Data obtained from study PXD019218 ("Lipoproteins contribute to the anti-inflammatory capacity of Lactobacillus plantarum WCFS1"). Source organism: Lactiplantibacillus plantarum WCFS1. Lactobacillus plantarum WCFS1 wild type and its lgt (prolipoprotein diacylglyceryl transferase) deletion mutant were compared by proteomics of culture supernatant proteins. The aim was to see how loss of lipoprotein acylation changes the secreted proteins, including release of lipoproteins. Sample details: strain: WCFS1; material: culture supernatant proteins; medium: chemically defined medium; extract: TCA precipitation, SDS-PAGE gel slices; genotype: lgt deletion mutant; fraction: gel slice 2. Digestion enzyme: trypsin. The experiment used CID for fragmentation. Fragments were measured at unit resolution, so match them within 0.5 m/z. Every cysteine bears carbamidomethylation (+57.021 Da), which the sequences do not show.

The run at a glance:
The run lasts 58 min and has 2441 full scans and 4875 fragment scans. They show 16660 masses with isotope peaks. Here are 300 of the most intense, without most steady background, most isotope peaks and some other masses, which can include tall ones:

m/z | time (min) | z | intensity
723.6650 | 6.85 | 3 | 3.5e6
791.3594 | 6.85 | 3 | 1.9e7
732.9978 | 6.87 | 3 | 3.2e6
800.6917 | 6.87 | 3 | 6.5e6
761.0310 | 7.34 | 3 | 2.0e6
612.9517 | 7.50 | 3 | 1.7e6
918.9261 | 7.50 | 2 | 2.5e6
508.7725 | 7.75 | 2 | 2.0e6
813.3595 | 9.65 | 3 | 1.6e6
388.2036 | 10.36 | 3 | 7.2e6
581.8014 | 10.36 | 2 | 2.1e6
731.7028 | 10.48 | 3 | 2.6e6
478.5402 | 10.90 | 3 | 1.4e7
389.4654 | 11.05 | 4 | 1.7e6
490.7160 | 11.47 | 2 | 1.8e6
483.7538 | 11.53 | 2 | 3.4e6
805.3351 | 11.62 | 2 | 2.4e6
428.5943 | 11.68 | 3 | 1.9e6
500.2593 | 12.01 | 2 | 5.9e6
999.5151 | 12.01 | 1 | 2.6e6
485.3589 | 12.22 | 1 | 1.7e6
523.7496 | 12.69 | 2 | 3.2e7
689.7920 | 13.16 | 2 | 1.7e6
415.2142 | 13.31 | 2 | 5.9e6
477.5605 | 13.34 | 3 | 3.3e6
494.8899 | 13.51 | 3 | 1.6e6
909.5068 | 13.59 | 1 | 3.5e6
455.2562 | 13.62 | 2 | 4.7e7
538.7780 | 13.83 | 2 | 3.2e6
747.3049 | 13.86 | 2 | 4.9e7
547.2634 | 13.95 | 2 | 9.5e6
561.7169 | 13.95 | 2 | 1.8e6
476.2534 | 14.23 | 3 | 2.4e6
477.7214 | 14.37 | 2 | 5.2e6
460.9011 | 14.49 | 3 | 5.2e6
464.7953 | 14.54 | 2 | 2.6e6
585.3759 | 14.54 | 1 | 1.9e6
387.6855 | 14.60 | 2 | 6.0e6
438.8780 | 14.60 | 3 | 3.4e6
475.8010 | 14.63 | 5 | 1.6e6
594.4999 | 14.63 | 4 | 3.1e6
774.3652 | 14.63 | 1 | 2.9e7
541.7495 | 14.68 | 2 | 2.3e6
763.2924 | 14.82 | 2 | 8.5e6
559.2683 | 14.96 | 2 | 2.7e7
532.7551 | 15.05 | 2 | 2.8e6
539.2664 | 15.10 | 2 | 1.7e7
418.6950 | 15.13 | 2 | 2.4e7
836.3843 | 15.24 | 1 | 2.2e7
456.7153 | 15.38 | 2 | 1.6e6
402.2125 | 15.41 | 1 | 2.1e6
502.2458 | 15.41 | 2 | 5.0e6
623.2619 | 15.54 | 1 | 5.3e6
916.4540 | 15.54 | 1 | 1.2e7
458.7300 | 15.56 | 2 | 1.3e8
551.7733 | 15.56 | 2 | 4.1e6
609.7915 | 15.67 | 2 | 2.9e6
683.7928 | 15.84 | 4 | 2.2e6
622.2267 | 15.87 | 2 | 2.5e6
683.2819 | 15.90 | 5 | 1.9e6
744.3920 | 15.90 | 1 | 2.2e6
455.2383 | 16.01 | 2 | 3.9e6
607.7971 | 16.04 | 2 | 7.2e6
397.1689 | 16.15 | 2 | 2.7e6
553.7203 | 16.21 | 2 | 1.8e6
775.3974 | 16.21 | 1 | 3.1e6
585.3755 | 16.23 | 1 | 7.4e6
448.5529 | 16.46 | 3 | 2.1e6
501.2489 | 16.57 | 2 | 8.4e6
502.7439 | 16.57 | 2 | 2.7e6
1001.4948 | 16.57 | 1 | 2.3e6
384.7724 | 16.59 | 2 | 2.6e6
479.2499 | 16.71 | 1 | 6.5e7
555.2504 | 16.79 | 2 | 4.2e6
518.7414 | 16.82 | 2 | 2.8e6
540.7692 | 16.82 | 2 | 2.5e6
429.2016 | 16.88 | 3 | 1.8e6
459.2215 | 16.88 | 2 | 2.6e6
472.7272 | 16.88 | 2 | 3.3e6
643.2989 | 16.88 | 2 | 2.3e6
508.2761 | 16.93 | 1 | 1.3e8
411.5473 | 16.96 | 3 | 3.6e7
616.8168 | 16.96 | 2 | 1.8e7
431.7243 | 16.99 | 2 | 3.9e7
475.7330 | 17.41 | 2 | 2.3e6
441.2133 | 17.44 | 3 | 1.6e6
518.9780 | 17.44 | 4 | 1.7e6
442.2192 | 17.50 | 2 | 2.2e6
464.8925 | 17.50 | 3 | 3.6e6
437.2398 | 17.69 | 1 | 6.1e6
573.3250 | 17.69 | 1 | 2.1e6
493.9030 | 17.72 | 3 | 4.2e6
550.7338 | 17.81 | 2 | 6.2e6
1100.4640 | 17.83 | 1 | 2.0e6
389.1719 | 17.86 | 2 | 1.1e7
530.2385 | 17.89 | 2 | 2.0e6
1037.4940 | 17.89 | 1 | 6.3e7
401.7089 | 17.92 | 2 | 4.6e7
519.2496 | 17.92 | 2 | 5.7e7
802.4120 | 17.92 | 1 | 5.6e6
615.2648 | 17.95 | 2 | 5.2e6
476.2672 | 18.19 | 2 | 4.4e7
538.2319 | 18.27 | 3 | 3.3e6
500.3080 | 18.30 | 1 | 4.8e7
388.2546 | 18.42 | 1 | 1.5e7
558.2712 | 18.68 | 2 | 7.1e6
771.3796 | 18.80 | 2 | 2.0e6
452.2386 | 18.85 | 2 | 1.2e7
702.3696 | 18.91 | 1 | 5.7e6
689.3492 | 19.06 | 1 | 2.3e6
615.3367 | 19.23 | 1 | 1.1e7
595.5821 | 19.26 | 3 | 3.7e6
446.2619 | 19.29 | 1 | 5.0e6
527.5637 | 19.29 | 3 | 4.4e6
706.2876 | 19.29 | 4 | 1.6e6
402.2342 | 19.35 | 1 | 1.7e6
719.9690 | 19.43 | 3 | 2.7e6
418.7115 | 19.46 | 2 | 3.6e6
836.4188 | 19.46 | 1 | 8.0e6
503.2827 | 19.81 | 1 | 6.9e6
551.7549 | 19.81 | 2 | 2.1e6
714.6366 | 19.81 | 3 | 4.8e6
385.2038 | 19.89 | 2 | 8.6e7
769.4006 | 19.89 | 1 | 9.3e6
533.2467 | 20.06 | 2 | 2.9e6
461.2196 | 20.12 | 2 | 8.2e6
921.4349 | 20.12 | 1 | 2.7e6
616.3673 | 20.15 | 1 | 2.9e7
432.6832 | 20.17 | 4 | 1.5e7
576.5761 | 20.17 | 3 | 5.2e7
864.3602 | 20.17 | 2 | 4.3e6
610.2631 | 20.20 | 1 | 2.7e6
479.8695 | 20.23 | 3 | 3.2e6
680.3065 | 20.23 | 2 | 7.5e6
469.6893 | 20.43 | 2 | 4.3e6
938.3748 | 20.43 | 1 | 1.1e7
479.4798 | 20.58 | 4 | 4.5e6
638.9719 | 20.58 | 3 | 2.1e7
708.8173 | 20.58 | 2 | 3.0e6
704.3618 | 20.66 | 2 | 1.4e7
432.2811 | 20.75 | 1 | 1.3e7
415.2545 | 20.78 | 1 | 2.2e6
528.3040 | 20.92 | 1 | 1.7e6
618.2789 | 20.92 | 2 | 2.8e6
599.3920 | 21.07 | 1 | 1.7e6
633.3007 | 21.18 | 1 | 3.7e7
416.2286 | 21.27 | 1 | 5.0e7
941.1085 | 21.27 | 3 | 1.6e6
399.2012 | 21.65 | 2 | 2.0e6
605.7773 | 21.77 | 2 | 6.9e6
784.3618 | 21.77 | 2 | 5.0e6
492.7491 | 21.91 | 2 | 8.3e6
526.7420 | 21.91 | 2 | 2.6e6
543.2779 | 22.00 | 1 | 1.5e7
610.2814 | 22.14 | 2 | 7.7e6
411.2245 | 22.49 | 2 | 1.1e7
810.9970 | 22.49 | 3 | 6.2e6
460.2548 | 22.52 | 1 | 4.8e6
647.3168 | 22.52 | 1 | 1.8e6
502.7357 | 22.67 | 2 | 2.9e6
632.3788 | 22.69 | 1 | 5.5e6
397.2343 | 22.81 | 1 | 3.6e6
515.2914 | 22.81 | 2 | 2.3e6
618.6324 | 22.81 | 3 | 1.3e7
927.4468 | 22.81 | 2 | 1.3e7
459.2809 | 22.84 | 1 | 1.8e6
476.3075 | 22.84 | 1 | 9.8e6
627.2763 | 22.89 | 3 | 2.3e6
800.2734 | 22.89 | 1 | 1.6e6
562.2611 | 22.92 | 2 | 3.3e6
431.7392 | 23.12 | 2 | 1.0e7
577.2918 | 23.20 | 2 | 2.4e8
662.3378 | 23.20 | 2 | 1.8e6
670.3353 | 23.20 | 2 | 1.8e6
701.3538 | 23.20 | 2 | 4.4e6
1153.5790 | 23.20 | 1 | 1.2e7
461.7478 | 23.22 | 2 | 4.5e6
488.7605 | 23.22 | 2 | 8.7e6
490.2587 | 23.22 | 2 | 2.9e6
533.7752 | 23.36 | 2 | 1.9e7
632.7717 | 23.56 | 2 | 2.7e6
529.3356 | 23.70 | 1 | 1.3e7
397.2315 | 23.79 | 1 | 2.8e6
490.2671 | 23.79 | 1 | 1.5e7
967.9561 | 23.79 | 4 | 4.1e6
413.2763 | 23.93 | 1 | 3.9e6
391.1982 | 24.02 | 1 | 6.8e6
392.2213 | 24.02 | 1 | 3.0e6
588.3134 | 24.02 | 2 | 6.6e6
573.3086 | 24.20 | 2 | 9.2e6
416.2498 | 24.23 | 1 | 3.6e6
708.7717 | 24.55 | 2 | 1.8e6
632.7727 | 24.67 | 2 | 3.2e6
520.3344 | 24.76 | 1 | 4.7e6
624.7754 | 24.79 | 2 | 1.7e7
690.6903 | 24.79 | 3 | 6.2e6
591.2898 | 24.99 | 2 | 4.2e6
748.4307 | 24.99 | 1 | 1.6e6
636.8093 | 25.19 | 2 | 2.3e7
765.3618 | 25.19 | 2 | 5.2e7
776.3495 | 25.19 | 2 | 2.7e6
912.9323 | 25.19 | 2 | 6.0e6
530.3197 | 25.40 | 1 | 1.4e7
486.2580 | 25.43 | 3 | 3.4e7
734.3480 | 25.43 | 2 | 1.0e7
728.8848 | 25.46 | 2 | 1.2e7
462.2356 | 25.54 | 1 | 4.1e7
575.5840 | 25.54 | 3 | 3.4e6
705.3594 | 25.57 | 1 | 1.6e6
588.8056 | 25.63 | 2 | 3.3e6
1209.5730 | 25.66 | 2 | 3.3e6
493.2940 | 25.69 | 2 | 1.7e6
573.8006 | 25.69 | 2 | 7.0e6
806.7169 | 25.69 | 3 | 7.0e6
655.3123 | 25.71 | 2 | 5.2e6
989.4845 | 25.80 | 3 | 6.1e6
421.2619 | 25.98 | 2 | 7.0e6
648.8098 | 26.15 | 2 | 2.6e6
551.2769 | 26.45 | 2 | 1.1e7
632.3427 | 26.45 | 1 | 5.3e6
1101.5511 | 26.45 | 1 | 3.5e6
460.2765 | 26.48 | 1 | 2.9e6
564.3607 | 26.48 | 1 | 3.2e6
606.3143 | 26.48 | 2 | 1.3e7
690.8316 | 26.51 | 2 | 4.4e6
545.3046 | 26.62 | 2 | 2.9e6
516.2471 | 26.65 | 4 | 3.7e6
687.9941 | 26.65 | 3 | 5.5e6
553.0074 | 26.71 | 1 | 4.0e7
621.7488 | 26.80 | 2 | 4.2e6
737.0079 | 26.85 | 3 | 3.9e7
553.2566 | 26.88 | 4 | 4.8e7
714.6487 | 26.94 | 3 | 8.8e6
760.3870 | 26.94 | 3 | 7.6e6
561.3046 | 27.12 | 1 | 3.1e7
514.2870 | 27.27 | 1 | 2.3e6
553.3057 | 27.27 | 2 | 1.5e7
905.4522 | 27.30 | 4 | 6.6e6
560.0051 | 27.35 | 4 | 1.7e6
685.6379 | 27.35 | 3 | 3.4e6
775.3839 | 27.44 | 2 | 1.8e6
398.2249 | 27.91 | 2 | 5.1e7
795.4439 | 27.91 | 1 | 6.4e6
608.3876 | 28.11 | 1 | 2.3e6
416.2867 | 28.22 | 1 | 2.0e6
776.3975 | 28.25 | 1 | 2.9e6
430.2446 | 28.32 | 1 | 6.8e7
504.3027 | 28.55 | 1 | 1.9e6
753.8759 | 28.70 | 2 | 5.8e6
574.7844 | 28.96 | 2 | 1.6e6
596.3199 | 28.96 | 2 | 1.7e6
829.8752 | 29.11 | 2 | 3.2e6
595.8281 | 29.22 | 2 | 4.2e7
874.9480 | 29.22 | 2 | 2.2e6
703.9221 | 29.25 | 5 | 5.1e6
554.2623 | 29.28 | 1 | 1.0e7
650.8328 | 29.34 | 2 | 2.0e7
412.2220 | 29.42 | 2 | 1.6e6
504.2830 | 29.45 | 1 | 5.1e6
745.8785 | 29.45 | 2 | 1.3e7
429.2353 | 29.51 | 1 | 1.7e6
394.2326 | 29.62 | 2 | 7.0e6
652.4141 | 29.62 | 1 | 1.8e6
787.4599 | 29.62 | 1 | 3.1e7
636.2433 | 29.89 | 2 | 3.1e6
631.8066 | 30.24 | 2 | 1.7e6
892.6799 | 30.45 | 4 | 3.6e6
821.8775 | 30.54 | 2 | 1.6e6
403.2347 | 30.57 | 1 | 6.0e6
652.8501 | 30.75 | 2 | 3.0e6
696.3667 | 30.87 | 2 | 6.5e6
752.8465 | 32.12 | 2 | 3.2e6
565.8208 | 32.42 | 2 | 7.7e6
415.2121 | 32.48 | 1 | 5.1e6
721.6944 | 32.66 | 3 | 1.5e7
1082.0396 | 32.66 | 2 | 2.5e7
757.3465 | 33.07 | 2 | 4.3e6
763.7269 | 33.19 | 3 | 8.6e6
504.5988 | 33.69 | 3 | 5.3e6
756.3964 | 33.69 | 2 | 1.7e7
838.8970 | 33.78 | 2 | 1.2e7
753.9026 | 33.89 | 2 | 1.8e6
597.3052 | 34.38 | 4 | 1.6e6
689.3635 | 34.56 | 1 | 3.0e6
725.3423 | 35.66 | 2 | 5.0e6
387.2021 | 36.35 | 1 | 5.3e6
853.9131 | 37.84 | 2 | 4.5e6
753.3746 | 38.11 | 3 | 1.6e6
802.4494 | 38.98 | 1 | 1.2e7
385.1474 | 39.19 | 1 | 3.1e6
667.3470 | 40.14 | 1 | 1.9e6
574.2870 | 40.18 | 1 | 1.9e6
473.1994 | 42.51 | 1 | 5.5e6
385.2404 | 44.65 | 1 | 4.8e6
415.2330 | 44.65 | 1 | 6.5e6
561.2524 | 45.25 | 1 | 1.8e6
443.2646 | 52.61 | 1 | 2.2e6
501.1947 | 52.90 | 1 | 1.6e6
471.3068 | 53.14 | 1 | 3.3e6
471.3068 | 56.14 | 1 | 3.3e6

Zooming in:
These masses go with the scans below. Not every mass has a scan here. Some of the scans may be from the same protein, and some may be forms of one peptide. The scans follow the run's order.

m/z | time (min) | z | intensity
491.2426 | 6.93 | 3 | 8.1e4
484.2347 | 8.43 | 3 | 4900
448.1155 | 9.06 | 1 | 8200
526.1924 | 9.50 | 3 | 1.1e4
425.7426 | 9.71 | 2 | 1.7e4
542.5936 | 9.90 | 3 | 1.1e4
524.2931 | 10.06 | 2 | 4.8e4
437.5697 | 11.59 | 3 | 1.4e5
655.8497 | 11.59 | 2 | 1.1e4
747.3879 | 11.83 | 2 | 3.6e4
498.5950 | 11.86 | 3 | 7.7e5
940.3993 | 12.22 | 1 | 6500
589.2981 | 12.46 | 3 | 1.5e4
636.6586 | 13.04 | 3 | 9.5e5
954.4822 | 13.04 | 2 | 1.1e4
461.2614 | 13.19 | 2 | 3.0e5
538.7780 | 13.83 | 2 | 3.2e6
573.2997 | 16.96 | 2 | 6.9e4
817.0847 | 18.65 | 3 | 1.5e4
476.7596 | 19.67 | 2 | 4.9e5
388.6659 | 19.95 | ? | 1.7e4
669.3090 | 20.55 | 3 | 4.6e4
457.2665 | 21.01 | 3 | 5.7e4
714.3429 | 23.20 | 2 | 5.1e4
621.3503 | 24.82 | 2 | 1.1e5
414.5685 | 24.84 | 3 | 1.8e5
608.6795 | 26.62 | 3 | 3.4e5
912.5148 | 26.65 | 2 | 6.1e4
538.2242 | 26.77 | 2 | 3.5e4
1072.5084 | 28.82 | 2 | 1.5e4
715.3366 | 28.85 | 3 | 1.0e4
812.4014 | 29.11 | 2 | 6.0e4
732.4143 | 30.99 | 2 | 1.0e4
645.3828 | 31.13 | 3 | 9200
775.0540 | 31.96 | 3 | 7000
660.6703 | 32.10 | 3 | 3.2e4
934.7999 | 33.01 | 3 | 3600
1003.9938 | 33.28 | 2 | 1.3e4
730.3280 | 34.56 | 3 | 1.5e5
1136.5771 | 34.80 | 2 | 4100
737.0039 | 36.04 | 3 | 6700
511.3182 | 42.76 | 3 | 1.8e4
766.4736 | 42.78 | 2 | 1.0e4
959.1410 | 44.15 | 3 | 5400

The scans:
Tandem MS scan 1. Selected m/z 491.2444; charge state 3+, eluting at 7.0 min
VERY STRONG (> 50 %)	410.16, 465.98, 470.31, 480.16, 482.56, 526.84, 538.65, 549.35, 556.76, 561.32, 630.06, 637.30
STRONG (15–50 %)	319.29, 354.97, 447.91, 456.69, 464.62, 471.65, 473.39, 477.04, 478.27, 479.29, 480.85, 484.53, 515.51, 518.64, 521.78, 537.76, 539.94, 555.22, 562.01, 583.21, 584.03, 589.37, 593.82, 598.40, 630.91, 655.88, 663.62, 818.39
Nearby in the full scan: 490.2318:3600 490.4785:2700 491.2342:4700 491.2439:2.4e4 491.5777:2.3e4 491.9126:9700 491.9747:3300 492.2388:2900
Shortlist:
  (+42.01)-MDLDHRIEICK [0.30]
Protein: Uncharacterized protein (Lp19_3291, A0A166PCX6), if the peptide is right
Peak labels: y4 (549.35), y6 (818.39), y6^2 (410.16), y7^2 (478.27), b8^2 (526.84), b9^2 (583.21), b10^2 (663.62)

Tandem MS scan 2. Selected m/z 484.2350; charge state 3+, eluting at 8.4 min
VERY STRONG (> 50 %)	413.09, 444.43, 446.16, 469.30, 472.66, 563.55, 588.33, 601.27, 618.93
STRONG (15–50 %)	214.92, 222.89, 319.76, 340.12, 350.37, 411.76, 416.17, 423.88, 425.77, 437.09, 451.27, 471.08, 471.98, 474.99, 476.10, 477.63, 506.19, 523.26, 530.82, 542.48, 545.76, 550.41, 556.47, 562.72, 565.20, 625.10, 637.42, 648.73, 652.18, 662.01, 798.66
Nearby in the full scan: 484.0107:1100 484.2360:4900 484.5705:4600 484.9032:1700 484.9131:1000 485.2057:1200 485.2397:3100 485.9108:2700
Shortlist: unidentified

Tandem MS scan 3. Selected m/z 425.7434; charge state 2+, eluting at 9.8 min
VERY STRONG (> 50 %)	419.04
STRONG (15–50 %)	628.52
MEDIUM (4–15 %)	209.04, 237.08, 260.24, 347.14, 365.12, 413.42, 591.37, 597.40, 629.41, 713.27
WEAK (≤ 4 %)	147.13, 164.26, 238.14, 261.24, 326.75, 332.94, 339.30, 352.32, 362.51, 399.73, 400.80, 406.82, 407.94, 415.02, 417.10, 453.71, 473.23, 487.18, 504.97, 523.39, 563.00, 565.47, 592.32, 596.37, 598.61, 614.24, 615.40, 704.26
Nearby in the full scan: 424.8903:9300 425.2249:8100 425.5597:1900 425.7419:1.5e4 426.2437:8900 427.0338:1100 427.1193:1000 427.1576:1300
Shortlist:
  HVQPELK [0.95]
Protein: Lipoprotein (lp_2350, F9UQQ2)
Peak labels: y1 (147.13), y2 (260.24), y5 (614.24), y6 (713.27), b2 (237.08), b3 (365.12), b5 (591.37), b6 (704.26), y5-18 (596.37), y5-17 (597.40), b3-18 (347.14), a2 (209.04), b5 iso1 (592.32), y5 iso1 (615.40)

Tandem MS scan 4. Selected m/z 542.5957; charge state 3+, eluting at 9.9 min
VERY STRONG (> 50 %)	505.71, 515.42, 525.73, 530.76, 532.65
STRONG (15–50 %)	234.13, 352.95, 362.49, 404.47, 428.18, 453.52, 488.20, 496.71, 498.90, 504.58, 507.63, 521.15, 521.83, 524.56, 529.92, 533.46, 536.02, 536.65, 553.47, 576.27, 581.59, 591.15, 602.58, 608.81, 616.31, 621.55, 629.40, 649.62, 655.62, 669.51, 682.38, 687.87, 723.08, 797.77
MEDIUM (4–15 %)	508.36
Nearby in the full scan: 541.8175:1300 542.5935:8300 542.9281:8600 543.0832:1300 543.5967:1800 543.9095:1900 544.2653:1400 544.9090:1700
Shortlist:
  KEAVSTGDDM(+15.99)ATAVSK [0.99]
Protein: Maltodextrin-binding protein (mdxE, F9USY7)
Peak labels: y2 (234.13), y4 (404.47), y6 (576.27), y7^2 (362.49), y10^2 (505.71), y13^2 (649.62), b4 (428.18), b5 (515.42), b6 (616.31), b10^2 (525.73), b14-18^2 (687.87), precursor-18^3 (536.65)

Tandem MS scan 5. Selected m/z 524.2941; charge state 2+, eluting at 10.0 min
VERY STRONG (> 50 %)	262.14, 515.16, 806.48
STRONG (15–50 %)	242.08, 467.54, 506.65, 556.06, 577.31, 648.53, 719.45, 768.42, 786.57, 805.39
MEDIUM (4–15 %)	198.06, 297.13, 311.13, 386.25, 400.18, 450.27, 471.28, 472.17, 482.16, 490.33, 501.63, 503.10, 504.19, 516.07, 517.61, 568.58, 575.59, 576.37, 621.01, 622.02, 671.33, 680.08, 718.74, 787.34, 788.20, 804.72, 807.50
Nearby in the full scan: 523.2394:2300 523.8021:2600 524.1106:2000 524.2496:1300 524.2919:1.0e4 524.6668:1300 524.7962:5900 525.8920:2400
Shortlist: unknown

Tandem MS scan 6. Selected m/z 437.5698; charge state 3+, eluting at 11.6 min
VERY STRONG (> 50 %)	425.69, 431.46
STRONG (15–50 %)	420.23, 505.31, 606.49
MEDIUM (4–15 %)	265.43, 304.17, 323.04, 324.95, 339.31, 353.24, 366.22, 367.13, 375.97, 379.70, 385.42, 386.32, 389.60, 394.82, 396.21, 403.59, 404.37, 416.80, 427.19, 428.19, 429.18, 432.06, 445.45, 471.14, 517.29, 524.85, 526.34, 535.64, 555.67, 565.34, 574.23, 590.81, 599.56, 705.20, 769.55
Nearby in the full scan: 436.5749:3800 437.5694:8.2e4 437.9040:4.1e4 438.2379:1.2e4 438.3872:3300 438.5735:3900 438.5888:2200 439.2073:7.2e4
Shortlist:
  LKNGEYTTSAVK [0.98]
Protein: Foldase protein PrsA 1 (prsA1, Q88X05)
Peak labels: y4 (404.37), y5 (505.31), y6 (606.49), y7 (769.55), y7^2 (385.42), y10^2 (535.64), y11^2 (599.56), b6^2 (353.24), y10-18^2 (526.34), b3-17 (339.31), b4-17 (396.21), b7-18^2 (394.82), b8-18^2 (445.45)

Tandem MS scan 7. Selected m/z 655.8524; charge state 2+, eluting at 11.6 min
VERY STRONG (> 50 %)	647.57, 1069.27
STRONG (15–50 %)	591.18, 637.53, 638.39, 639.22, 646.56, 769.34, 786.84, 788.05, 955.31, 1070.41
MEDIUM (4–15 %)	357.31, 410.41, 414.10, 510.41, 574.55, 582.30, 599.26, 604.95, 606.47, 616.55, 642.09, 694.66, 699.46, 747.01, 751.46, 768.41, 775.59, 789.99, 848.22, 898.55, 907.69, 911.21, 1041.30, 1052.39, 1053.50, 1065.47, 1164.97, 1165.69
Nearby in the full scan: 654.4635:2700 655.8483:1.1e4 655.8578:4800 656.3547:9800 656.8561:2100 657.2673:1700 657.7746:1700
The same neutral mass as scan 6, in a different charge state and at about the same time. Shared peaks include that scan's y6, y7 and y11^2.
Shortlist:
  LKNGEYTTSAVK [0.99]
Protein: Foldase protein PrsA 1 (prsA1, Q88X05)
Peak labels: y6 (606.47), y7 (769.34), y8 (898.55), y9 (955.31), y10 (1069.27), y11^2 (599.26), b10 (1065.47), y7-18 (751.46), y10-17 (1052.39), precursor-18^2 (646.56), y10 iso1 (1070.41)

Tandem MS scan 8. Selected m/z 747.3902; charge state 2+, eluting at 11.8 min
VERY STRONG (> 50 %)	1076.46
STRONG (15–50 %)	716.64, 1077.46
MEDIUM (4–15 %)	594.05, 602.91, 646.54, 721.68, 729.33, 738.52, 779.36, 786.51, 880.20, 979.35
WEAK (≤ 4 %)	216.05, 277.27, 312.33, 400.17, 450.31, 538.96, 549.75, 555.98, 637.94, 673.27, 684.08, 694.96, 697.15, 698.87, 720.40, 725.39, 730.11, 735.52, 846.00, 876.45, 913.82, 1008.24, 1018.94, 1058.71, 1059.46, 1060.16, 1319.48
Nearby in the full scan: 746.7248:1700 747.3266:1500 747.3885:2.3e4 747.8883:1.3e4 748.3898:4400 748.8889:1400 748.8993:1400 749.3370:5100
Shortlist:
  TTSKPVTNSQGAFR [0.99]
Protein: Cell wall hydrolase/muramidase (acm2, F9URD9)
Peak labels: y4 (450.31), y7 (779.36), y8 (880.20), y9 (979.35), y10 (1076.46), y10^2 (538.96), y11^2 (602.91), y12^2 (646.54), b13 (1319.48), y10-17 (1059.46), b4-18 (400.17), precursor-18^2 (738.52), y10 iso1 (1077.46)

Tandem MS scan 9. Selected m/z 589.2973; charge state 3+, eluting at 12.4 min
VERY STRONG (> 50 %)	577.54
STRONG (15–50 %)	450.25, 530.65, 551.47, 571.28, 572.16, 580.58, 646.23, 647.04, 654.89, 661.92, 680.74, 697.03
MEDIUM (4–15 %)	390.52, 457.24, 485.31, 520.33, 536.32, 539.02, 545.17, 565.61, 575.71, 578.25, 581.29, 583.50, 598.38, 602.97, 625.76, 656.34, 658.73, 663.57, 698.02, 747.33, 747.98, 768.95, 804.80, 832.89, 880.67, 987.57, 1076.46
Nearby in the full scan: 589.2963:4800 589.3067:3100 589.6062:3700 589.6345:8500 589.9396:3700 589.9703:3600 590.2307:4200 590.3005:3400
Relative to scan 8, this peptide measures about 272.10 Da heavier. Recurring here: that scan's y4, y8, y10, y10^2, y11^2 and y12^2.
Shortlist:
  TGNTTSKPVTNSQGAFR [0.99]
Protein: Cell wall hydrolase/muramidase (acm2, F9URD9)
Peak labels: y4 (450.25), y5 (578.25), y7^2 (390.52), y8 (880.67), y10 (1076.46), y10^2 (539.02), y11^2 (602.97), y12^2 (646.23), y13^2 (697.03), y14^2 (747.33), y15^2 (804.80), y16^2 (832.89), b10 (987.57), b11^2 (551.47), b13^2 (658.73), b5-18 (457.24), b6-17 (545.17), b10-18^2 (485.31), precursor-18^3 (583.50)

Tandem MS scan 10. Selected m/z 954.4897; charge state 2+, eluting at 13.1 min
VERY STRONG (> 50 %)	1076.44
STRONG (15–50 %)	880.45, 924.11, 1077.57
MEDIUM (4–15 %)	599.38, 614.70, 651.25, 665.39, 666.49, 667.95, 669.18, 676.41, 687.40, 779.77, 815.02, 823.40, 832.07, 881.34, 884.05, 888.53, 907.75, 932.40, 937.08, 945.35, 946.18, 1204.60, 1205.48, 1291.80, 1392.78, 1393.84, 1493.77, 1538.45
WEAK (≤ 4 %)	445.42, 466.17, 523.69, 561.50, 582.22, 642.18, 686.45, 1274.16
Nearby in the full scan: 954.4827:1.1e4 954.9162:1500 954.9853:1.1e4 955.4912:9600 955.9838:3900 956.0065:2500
Shortlist:
  AATGNTTSKPVTNSQGAFR [0.90]
Protein: Cell wall hydrolase/muramidase (acm2, F9URD9)
Peak labels: y6 (665.39), y8 (880.45), y10 (1076.44), y11 (1204.60), y12 (1291.80), y13 (1392.78), y14 (1493.77), b7-18 (599.38), b8-18 (686.45), b8-17 (687.40), a8 (676.41), precursor-18^2 (945.35), y8 iso1 (881.34), y10 iso1 (1077.57), y13 iso1 (1393.84)

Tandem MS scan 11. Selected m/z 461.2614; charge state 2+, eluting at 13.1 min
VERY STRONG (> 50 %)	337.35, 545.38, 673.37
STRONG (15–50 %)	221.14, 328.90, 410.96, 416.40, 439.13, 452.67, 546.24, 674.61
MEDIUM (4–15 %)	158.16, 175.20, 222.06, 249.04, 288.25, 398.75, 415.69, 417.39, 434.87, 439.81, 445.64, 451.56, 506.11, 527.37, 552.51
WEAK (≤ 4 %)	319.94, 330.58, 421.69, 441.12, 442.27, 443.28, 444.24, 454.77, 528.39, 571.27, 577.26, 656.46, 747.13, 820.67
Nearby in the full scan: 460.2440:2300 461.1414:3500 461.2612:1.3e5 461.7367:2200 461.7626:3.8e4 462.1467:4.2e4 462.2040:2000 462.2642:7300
Shortlist:
  TFKEQLR [0.99]
Protein: Foldase protein PrsA 1 (prsA1, Q88X05)
Peak labels: y1 (175.20), y2 (288.25), y3 (416.40), y4 (545.38), y5 (673.37), y5^2 (337.35), y6 (820.67), y6^2 (410.96), b2 (249.04), b4 (506.11), y1-17 (158.16), y4-18 (527.37), y5-17 (656.46), a2 (221.14), precursor-18^2 (452.67), y3 iso1 (417.39), y4 iso1 (546.24)

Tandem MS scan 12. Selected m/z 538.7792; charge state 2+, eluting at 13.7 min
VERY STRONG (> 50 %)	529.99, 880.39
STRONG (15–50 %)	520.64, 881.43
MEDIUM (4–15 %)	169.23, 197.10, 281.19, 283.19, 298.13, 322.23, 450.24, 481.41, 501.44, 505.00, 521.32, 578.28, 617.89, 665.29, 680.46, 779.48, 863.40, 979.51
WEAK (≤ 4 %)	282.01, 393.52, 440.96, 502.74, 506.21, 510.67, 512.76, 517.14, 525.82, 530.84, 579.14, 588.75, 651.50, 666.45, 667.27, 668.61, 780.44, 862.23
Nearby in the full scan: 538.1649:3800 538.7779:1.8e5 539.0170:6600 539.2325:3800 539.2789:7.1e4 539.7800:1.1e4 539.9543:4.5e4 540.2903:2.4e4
Compared with scan 8, the neutral mass is about 417.22 Da lighter. Recurring here: that scan's y4, y7, y8 and y9.
Shortlist:
  PVTNSQGAFR [0.99]
Protein: Cell wall hydrolase/muramidase (acm2, F9URD9)
Peak labels: y2 (322.23), y4 (450.24), y5 (578.28), y6 (665.29), y7 (779.48), y8 (880.39), y9 (979.51), b2 (197.10), b3 (298.13), y8-17 (863.40), a2 (169.23), precursor-18^2 (529.99), y5 iso1 (579.14), y6 iso1 (666.45), y7 iso1 (780.44), y8 iso1 (881.43)

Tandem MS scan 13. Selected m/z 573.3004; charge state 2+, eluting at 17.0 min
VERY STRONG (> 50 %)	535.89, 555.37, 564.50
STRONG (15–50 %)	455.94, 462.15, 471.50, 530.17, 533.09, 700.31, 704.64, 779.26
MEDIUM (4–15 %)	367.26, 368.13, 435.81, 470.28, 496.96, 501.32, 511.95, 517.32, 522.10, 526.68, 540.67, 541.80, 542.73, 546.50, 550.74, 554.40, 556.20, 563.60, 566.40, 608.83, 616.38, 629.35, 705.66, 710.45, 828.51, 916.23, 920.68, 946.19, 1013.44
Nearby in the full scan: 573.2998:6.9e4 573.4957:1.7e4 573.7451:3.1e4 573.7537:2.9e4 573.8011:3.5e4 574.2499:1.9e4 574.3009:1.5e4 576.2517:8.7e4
Shortlist:
  GATHYVAKLEG [0.99]
Protein: Cell wall hydrolase/muramidase (acm2, F9URD9)
Peak labels: y5 (517.32), y6 (616.38), y7 (779.26), b4 (367.26), b5 (530.17), b6 (629.35), b7 (700.31), b8 (828.51), b10^2 or y10-18^2 (535.89), precursor-18^2 (564.50)

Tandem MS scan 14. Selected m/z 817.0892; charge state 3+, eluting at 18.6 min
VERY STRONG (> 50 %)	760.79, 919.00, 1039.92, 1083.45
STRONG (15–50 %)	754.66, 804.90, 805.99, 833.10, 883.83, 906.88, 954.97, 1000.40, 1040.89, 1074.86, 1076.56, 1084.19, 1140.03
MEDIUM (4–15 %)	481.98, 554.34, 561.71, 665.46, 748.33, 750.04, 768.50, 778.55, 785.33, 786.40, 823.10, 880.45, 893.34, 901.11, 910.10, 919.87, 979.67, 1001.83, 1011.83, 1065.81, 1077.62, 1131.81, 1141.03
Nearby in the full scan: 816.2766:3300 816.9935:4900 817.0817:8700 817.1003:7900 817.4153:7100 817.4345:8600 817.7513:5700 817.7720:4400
Compared with scan 10, this peptide measures about 541.28 Da heavier. The peaks in common include that scan's y6, y8 and y10.
Shortlist:
  VAISGNAATGNTTSKPVTNSQGAFR [0.99]
Protein: Cell wall hydrolase/muramidase (acm2, F9URD9)
Peak labels: y6 (665.46), y8 (880.45), y9 (979.67), y10 (1076.56), y15^2 (804.90), y16^2 (833.10), y18^2 (919.00), y19^2 (954.97), y20^2 (1011.83), y21^2 (1039.92), y22^2 (1083.45), y23^2 (1140.03), y23^3 (760.79), b19^2 (893.34), b21^2 (1000.40), y18-18^2 (910.10), b9-17 (768.50), b9 or b17^2 (785.33), y17^2 or b19-18^2 (883.83), y10 iso1 (1077.62)

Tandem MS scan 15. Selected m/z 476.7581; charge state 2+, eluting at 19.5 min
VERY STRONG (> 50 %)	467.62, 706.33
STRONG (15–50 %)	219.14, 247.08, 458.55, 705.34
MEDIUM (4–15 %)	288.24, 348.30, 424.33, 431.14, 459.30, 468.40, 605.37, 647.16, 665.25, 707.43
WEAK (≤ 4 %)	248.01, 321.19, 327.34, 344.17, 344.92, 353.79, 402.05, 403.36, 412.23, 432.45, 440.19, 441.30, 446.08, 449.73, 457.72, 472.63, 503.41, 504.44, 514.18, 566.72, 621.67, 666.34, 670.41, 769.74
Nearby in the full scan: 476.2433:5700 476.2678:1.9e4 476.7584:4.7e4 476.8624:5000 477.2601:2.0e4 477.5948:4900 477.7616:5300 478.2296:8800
Shortlist:
  FVTTTN(+0.98)IR [0.95]
Protein: Cell wall hydrolase/muramidase (acm2, F9URD9)
Peak labels: y2 (288.24), y3 (403.36), y5 (605.37), y6 (706.33), b2 (247.08), b3 (348.30), b6 (665.25), b4-18 (431.14), a2 (219.14), precursor-18^2 (467.62), b6 iso1 (666.34), y6 iso1 (707.43)

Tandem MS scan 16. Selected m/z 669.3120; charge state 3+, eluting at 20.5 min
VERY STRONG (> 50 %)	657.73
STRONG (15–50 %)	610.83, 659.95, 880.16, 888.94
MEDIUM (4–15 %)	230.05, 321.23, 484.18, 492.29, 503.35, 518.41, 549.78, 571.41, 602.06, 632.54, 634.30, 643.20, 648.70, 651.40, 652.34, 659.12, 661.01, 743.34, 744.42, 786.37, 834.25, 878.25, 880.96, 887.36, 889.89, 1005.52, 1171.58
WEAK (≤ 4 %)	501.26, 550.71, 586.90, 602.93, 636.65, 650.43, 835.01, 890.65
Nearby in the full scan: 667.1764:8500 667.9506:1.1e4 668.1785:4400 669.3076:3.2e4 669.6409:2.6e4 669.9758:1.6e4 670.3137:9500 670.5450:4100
Shortlist:
  NDGGKLSAFDNTNTSYSSK [0.99]
Protein: Foldase protein PrsA 1 (prsA1, Q88X05)
Peak labels: y3 (321.23), y4 (484.18), y5 (571.41), y7 (786.37), y8 (887.36), y9^2 (501.26), y11^2 (632.54), y17^2 (888.94), b2 (230.05), b8 (743.34), b10 (1005.52), b10^2 (503.35), b12^2 (610.83), y9-18^2 (492.29), y10-18^2 (549.78), y17-18^2 (880.16), b16-18^2 (834.25), b13-18^2 or y12-18^2 (659.12)

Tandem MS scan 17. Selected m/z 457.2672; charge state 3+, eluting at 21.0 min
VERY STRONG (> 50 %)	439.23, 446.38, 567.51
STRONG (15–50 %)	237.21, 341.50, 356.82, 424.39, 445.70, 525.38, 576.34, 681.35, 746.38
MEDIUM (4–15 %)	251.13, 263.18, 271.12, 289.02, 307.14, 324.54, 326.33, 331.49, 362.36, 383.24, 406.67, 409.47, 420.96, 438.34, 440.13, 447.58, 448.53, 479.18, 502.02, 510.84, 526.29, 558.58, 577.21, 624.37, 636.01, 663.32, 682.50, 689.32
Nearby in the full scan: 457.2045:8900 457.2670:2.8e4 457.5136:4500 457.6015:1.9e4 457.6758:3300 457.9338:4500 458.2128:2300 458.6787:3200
Shortlist:
  VHLEPIGVYSKK [0.99]
Protein: Lipoprotein (lp_2350, F9UQQ2)
Peak labels: y3 (362.36), y4 (525.38), y4^2 (263.18), y5 (624.37), y6 (681.35), y6^2 (341.50), y8^2 (446.38), y9^2 (510.84), y10^2 (567.51), y11^2 (636.01), y11^3 (424.39), b2 (237.21), b4 (479.18), b5 (576.34), b6 (689.32), b7 (746.38), y6-18 (663.32), y4 iso1 (526.29), b5 iso1 (577.21), y6 iso1 (682.50)

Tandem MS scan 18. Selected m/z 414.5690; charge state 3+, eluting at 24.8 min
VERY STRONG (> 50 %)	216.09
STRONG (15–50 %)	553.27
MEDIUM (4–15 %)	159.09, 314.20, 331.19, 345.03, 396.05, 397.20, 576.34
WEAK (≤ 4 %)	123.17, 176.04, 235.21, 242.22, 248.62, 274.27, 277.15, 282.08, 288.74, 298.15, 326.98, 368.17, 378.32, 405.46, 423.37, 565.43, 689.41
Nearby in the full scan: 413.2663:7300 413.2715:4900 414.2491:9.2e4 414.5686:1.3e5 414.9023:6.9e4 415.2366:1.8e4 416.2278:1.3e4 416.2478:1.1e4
Relative to scan 17, this peptide measures about 128.09 Da lighter. Shared peaks include that scan's b5 and b6. Shifted by that mass, divided by the ion's charge: that scan's y4 to 397.20 (y3 here), y6 to 553.27 (y5 here), y6^2 to 277.15 (y5^2 here).
Shortlist:
  VHLEPIGVYSK [0.98]
Protein: Lipoprotein (lp_2350, F9UQQ2)
Peak labels: y3 (397.20), y5 (553.27), y5^2 (277.15), b5 (576.34), b5^2 (288.74), b6 (689.41), y2-18 (216.09)

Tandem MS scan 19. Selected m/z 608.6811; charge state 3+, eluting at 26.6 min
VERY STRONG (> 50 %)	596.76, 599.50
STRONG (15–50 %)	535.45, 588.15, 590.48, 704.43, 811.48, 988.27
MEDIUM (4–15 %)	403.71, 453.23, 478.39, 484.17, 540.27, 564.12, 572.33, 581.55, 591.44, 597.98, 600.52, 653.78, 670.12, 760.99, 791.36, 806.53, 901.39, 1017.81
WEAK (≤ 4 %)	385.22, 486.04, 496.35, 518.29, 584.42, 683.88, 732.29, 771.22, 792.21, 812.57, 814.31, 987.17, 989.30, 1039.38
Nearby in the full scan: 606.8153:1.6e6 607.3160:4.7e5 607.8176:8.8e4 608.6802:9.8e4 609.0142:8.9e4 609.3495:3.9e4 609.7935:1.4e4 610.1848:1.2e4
Shortlist:
  TTTITVGASSVPHAQILK [0.99]
Protein: Lipoprotein (lp_2350, F9UQQ2)
Peak labels: y5 (572.33), y7 (806.53), y10^2 (540.27), y14^2 (704.43), y15^2 (760.99), y16^2 (811.48), b5 (518.29), y16-18^3 (535.45), y7^2 or y12^3 (403.71)

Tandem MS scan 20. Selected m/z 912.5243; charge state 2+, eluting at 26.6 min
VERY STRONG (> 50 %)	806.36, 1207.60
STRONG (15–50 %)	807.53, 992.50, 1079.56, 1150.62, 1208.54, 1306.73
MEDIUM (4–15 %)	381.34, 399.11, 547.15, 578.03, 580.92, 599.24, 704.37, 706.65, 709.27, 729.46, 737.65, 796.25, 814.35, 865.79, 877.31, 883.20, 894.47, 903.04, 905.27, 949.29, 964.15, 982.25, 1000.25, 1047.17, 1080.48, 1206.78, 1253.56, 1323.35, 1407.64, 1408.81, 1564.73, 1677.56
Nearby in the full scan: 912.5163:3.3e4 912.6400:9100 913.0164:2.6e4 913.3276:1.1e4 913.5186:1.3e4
Shortlist:
  TTTITVGASSVPHAQILK [0.99]
Protein: Lipoprotein (lp_2350, F9UQQ2)
Peak labels: y6 (709.27), y7 (806.36), y8 (905.27), y9 (992.50), y10 (1079.56), y11 (1150.62), y12 (1207.60), y13 (1306.73), y14 (1407.64), y14^2 (704.37), b14 (1323.35), b16 (1564.73), b4-18 (399.11), b6-18 (599.24), b9-18 (814.35), b11-18 (1000.25), y7 iso1 (807.53), y10 iso1 (1080.48), y12 iso1 (1208.54), y14 iso1 (1408.81)

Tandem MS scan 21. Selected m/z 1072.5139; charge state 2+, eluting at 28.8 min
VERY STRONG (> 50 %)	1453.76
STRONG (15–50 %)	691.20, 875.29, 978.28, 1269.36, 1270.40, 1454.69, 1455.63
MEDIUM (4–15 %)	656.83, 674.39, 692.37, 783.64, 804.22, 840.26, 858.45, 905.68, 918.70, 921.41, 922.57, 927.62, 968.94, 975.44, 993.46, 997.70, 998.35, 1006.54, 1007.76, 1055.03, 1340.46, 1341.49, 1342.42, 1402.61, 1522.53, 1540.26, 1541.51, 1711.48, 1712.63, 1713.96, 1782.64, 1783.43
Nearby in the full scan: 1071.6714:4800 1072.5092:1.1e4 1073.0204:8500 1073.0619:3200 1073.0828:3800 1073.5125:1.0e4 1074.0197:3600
Shortlist:
  YLSYSGAQHYVAISGNAATGN [0.99]
Protein: Cell wall hydrolase/muramidase (acm2, F9URD9)
Peak labels: y8 (691.20), y9 (804.22), y10 (875.29), y14 (1402.61), b11 (1269.36), b12 (1340.46), b13 (1453.76), b16 (1711.48), b17 (1782.64), b18^2 (927.62), b19^2 (978.28), b20^2 (1006.54), b14-18 (1522.53), b19-18^2 (968.94), y8 iso1 (692.37), b11 iso1 (1270.40), b12 iso1 (1341.49), b13 iso1 (1454.69), b16 iso1 (1712.63)

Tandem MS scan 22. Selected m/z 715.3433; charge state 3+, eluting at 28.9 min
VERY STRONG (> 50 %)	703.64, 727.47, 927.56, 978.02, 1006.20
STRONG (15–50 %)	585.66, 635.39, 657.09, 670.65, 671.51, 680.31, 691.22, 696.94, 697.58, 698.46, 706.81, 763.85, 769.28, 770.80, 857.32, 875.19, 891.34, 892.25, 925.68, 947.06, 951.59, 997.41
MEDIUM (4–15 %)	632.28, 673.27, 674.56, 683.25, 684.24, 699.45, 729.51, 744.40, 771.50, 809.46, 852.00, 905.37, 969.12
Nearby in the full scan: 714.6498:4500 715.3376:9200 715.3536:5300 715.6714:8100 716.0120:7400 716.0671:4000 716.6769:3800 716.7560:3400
The same neutral mass as scan 21, in a different charge state and at about the same time. Shared peaks include that scan's b18^2, b19^2, b20^2, y8 and y10.
Shortlist:
  YLSYSGAQHYVAISGNAATGN [0.99]
Protein: Cell wall hydrolase/muramidase (acm2, F9URD9)
Peak labels: y8 (691.22), y10 (875.19), y17^2 (809.46), b10^2 (585.66), b11^2 (635.39), b13^2 (727.47), b14^2 (770.80), b18^2 (927.56), b19^2 (978.02), b20^2 (1006.20), y8-18 (673.27)

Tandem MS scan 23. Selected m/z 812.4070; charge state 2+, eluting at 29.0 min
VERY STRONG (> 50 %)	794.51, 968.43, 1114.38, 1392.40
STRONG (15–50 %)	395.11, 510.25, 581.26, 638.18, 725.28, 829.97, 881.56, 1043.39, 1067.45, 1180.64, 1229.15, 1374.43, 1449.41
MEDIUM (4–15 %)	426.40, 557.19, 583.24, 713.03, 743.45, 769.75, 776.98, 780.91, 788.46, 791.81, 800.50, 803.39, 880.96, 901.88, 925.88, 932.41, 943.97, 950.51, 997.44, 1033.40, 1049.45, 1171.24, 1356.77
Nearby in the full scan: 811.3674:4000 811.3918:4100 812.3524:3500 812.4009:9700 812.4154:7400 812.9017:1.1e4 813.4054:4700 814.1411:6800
Shortlist:
  DGATVLVSSNVADYGR [0.99]
Protein: Lipoprotein (lp_2350, F9UQQ2)
Peak labels: y3 (395.11), y4 (510.25), y5 (581.26), y7 (794.51), y8 (881.56), y9 (968.43), y10 (1067.45), y11 (1180.64), b6 (557.19), b8 (743.45), b11 (1043.39), b12 (1114.38), b14 (1392.40), b15 (1449.41), y9-18 (950.51), y10-18 (1049.45), b7-18 (638.18), b8-18 (725.28), b14-18 (1374.43), precursor-18^2 (803.39)

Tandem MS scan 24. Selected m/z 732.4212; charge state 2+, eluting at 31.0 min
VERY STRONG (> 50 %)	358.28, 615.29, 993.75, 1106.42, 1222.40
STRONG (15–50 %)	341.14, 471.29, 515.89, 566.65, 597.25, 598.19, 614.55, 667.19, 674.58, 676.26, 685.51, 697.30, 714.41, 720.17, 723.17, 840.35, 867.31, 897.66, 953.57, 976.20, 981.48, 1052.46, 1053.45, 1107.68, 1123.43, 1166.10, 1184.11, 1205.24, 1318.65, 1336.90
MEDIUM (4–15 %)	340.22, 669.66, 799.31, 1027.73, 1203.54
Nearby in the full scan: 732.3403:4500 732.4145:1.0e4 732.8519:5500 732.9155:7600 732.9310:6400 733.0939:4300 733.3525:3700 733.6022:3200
Shortlist:
  IKVFQDYVLPNK [0.99]
Protein: Lipoprotein (lp_2350, F9UQQ2)
Peak labels: y3 (358.28), y4 (471.29), y8 (976.20), y9 (1123.43), y10 (1222.40), b3 (341.14), b9 (1106.42), b10 (1203.54), b5-18 (598.19), precursor-18^2 (723.17)

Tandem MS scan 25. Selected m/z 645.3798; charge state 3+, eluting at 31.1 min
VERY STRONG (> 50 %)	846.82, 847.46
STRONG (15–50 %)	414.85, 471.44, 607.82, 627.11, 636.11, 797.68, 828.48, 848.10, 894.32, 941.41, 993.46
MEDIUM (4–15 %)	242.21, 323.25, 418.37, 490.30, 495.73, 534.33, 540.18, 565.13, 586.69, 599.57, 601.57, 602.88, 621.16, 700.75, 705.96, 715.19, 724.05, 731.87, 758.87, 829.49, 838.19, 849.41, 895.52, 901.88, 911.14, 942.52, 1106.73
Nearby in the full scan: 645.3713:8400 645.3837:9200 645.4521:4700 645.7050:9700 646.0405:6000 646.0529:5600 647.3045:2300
Compared with scan 24, the neutral mass is about 470.29 Da heavier. Recurring here: scan 24's b9. Shifted by that mass: that scan's y3 to 828.48 (y8 here), y4 to 941.41 (y9 here).
Shortlist:
  IKVFQDYVLPNKALASK [0.99]
Protein: Lipoprotein (lp_2350, F9UQQ2)
Peak labels: y4 (418.37), y8 (828.48), y8^2 (414.85), y9 (941.41), y9^2 (471.44), y13^2 (724.05), y14^2 (797.68), y15^2 (847.46), y15^3 (565.13), y16^2 (911.14), y16^3 (607.82), b2 (242.21), b7 (894.32), b8 (993.46), b9 (1106.73), b13^2 (758.87), y16-18^2 (901.88), b3-18 (323.25), y8 iso1 (829.49), b7 iso1 (895.52), y9 iso1 (942.52)

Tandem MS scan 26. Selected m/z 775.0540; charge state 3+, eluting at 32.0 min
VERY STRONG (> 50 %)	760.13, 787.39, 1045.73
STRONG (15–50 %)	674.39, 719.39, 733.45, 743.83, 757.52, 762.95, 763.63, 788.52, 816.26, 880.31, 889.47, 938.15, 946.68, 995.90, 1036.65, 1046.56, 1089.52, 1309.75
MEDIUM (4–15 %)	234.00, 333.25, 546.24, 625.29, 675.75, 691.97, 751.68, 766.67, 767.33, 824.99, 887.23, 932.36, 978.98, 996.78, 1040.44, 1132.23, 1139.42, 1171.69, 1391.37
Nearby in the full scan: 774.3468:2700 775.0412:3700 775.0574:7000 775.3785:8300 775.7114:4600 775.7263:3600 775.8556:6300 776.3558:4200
Shortlist:
  KQIWDNDM(+15.99)SDSTVLQNVVSK [0.90]
Protein: Foldase protein PrsA 1 (prsA1, Q88X05)
Peak labels: y2 (234.00), y3 (333.25), y5 (546.24), y6 (674.39), y7 (787.39), b10^2 (625.29), b12^2 (719.39), b15^2 (889.47), b16^2 (946.68), b17^2 (995.90), b18^2 (1045.73), b6-18 (767.33), b13-18^2 (760.13), b15-18^2 (880.31), b18-18^2 (1036.65), y7 iso1 (788.52)

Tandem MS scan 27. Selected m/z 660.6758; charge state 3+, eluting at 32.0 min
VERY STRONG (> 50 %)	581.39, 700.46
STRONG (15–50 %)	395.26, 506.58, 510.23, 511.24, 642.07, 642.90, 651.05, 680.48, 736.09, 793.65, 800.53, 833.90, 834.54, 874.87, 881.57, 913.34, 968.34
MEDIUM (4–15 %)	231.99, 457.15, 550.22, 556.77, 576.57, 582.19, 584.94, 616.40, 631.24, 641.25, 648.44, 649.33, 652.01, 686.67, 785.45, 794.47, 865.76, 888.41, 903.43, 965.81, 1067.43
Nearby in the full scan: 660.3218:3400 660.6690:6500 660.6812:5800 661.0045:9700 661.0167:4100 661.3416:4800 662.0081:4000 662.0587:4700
Relative to scan 23, the neutral mass is about 356.21 Da heavier. Recurring here: scan 23's y3, y4, y5, y8, y9 and y10.
Shortlist:
  DLKDGATVLVSSNVADYGR [0.99]
Protein: Lipoprotein (lp_2350, F9UQQ2)
Peak labels: y2 (231.99), y3 (395.26), y4 (510.23), y5 (581.39), y6 (680.48), y8 (881.57), y9 (968.34), y10 (1067.43), b8 (800.53), b11^2 (550.22), b13^2 (651.05), b14^2 (700.46), b15^2 (736.09), b16^2 (793.65), b17^2 (874.87), b18^2 (903.43), b13-18^2 (642.07), y17^3 or b12-18^2 (584.94)

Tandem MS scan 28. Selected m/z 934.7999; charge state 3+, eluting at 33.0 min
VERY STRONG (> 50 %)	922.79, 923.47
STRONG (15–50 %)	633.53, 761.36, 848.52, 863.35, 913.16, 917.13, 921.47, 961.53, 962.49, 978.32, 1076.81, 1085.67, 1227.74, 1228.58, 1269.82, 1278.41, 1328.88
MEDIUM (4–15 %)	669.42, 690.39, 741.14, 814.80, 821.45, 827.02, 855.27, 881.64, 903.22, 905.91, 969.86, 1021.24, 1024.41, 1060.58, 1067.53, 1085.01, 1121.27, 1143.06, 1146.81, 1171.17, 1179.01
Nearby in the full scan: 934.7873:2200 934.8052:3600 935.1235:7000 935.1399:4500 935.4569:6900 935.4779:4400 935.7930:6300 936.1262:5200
Shortlist:
  QYNTYKSQYGSSFSTVLSQNGLTTK [0.90]
Protein: Foldase protein PrsA 1 (prsA1, Q88X05)
Peak labels: y6 (633.53), y7 (761.36), y8 (848.52), y9 (961.53), y10 (1060.58), y20^2 (1067.53), b14^2 (821.45), b16^2 (921.47), b17^2 (978.32), b19^2 (1085.67), b21^2 (1171.17), b22^2 (1227.74), b23^2 (1278.41), b15-18^2 or b15-17^2 (863.35), b24^2 or y24-18^2 (1328.88), y9 iso1 (962.49)

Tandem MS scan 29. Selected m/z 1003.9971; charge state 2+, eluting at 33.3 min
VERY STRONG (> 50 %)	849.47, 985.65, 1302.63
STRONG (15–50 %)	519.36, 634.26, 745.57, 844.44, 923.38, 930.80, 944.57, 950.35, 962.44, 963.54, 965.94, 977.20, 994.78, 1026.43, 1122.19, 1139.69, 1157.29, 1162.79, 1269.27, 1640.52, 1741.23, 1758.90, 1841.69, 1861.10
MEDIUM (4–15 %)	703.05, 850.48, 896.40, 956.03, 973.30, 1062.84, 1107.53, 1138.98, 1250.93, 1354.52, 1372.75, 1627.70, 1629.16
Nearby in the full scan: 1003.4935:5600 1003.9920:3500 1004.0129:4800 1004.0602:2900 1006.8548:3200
Shortlist:
  SQYGSSFSTVLSQN(+0.98)GLTTK picked at isotope +1 [0.90]
Protein: Foldase protein PrsA 1 (prsA1, Q88X05)
Peak labels: y5 (519.36), y6 (634.26), y8 (849.47), y9 (962.44), y11 (1162.79), y16 (1627.70), y17^2 (896.40), b8 (844.44), b11 (1157.29), b13 (1372.75), b17 (1758.90), b10-18 (1026.43), b11-18 (1139.69), b13-18 (1354.52), precursor-18^2 (994.78), y8 iso1 (850.48), y9 iso1 (963.54)

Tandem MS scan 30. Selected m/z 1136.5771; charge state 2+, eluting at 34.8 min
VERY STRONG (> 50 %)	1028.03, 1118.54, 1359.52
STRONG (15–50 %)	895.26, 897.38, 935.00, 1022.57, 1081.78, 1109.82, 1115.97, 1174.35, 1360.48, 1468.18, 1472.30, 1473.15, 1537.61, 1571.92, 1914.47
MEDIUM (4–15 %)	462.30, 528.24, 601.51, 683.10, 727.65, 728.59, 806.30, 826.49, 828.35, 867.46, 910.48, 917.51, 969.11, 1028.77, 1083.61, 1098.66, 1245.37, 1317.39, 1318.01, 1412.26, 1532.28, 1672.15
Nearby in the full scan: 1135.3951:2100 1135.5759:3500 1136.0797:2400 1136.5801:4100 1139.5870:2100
Shortlist:
  NNEGDAVVINANYAVQAGLNPK picked at isotope +1 [0.70]
  N(+0.98)NEGDAVVINANYAVQAGLNPK [0.15]
  NN(+0.98)EGDAVVINANYAVQAGLNPK [0.10]
Protein: Lipoprotein (lp_2350, F9UQQ2)
Peak labels (top candidate): y5 (528.24), y8 (826.49), y9 (897.38), y11 (1174.35), y12 (1245.37), y13 (1359.52), y15 (1571.92), b7-17 (683.10), b9-17 (895.26), y13 iso1 (1360.48)

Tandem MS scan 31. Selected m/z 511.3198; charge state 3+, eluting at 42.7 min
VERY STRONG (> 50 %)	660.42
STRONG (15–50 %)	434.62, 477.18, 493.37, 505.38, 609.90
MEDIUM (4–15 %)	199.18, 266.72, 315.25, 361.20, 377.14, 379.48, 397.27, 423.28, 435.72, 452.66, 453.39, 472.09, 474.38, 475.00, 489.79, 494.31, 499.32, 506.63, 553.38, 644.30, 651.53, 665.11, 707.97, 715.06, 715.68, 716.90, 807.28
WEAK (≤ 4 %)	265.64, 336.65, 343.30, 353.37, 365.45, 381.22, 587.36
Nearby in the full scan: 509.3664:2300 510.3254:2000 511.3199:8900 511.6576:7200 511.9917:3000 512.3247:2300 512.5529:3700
Shortlist:
  VLTLFKDAGLITLK [0.99]
Protein: Lipoprotein (lp_2350, F9UQQ2)
Peak labels: y3 (361.20), y4 (474.38), y5 (587.36), y6 (644.30), y10^2 (553.38), y11^2 (609.90), y12^2 (660.42), y13^2 (716.90), y12-18^2 (651.53), precursor-18^3 (505.38)

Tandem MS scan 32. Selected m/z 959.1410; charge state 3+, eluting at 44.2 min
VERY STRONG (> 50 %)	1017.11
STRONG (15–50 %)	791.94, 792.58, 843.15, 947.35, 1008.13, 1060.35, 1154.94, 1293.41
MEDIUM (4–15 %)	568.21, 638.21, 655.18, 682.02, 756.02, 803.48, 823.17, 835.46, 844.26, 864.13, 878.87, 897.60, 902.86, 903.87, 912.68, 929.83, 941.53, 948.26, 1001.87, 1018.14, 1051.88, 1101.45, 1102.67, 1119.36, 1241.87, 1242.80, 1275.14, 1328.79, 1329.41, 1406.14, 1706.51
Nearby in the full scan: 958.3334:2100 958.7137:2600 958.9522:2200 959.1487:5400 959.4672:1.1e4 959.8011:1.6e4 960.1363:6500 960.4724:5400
Shortlist:
  GGNVSIKDNDLKDILSSYLSTSSSSSSN [0.90]
Protein: Foldase protein PrsA 1 (prsA1, Q88X05)
Peak labels: y6 (568.21), y7 (655.18), y8 (756.02), y9 (843.15), y11 (1119.36), y13 (1293.41), b15^2 (791.94), b16^2 (835.46), b17^2 (878.87), b19^2 (1017.11), b20^2 (1060.35), b22^2 (1154.94), b24^2 (1241.87), b26^2 (1328.79), b19-18^2 (1008.13), b20-18^2 or b20-17^2 (1051.88), y11-18 or y21-18^2 (1101.45), y9 iso1 (844.26)

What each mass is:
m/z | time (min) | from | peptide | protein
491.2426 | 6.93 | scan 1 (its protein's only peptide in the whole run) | (+42.01)-MDLDHRIEICK (only a guess) | Uncharacterized protein (A0A166PCX6), if the peptide is right (rests on one peptide)
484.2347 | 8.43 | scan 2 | not assigned | -
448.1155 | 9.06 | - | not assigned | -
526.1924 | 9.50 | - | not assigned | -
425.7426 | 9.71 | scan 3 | HVQPELK | Lipoprotein (F9UQQ2)
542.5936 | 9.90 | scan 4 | KEAVSTGDDM(+15.99)ATAVSK | mdxE
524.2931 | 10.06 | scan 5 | not assigned | -
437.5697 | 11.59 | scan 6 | LKNGEYTTSAVK | prsA1
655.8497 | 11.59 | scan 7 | LKNGEYTTSAVK | prsA1
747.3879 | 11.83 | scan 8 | TTSKPVTNSQGAFR | acm2
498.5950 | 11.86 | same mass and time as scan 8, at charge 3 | TTSKPVTNSQGAFR | acm2
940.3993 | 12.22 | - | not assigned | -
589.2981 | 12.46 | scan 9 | TGNTTSKPVTNSQGAFR | acm2
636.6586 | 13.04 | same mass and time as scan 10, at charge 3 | AATGNTTSKPVTNSQGAFR | acm2
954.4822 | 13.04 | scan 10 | AATGNTTSKPVTNSQGAFR | acm2
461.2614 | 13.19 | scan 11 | TFKEQLR | prsA1
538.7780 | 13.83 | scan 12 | PVTNSQGAFR | acm2
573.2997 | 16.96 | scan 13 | GATHYVAKLEG | acm2
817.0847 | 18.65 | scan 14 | VAISGNAATGNTTSKPVTNSQGAFR | acm2
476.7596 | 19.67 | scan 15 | FVTTTN(+0.98)IR | acm2
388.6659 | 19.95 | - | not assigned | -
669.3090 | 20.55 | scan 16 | NDGGKLSAFDNTNTSYSSK | prsA1
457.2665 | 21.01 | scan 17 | VHLEPIGVYSKK | Lipoprotein (F9UQQ2)
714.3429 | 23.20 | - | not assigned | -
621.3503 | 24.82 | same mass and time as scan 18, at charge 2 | VHLEPIGVYSK | Lipoprotein (F9UQQ2)
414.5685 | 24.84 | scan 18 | VHLEPIGVYSK | Lipoprotein (F9UQQ2)
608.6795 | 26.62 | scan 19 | TTTITVGASSVPHAQILK | Lipoprotein (F9UQQ2)
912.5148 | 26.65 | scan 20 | TTTITVGASSVPHAQILK | Lipoprotein (F9UQQ2)
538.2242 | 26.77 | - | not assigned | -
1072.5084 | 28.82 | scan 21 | YLSYSGAQHYVAISGNAATGN | acm2
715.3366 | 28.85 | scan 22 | YLSYSGAQHYVAISGNAATGN | acm2
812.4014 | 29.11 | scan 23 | DGATVLVSSNVADYGR | Lipoprotein (F9UQQ2)
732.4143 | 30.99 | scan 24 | IKVFQDYVLPNK | Lipoprotein (F9UQQ2)
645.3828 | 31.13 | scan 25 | IKVFQDYVLPNKALASK | Lipoprotein (F9UQQ2)
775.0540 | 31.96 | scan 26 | KQIWDNDM(+15.99)SDSTVLQNVVSK | prsA1
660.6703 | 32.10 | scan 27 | DLKDGATVLVSSNVADYGR | Lipoprotein (F9UQQ2)
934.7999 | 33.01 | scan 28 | QYNTYKSQYGSSFSTVLSQNGLTTK | prsA1
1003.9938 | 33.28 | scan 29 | SQYGSSFSTVLSQN(+0.98)GLTTK picked at isotope +1 | prsA1
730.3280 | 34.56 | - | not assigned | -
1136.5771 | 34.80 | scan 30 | NNEGDAVVINANYAVQAGLNPK picked at isotope +1 (uncertain) | Lipoprotein (F9UQQ2)
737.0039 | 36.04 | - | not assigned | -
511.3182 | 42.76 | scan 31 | VLTLFKDAGLITLK | Lipoprotein (F9UQQ2)
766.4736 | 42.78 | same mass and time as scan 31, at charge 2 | VLTLFKDAGLITLK | Lipoprotein (F9UQQ2)
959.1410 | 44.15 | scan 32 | GGNVSIKDNDLKDILSSYLSTSSSSSSN | prsA1

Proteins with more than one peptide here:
- Scans 3, 17, 18, 19, 20, 23, 24, 25, 27, 30 and 31: 10 peptides of Lipoprotein (lp_2350, F9UQQ2). These scans cover residues 30-54, 62-78, 108-119, 125-157 and 194-215 of its 274 residues.
- Scans 6, 7, 11, 16, 26, 28, 29 and 32: 7 peptides of Foldase protein PrsA 1 (prsA1, Q88X05). These scans cover residues 77-108, 183-201, 209-220, 248-267 and 271-298 of its 298 residues.
- Scans 8, 9, 10, 12, 13, 14, 15, 21 and 22: 8 peptides of Cell wall hydrolase/muramidase (acm2, F9URD9). These scans cover residues 693-735 and 775-785 of its 785 residues.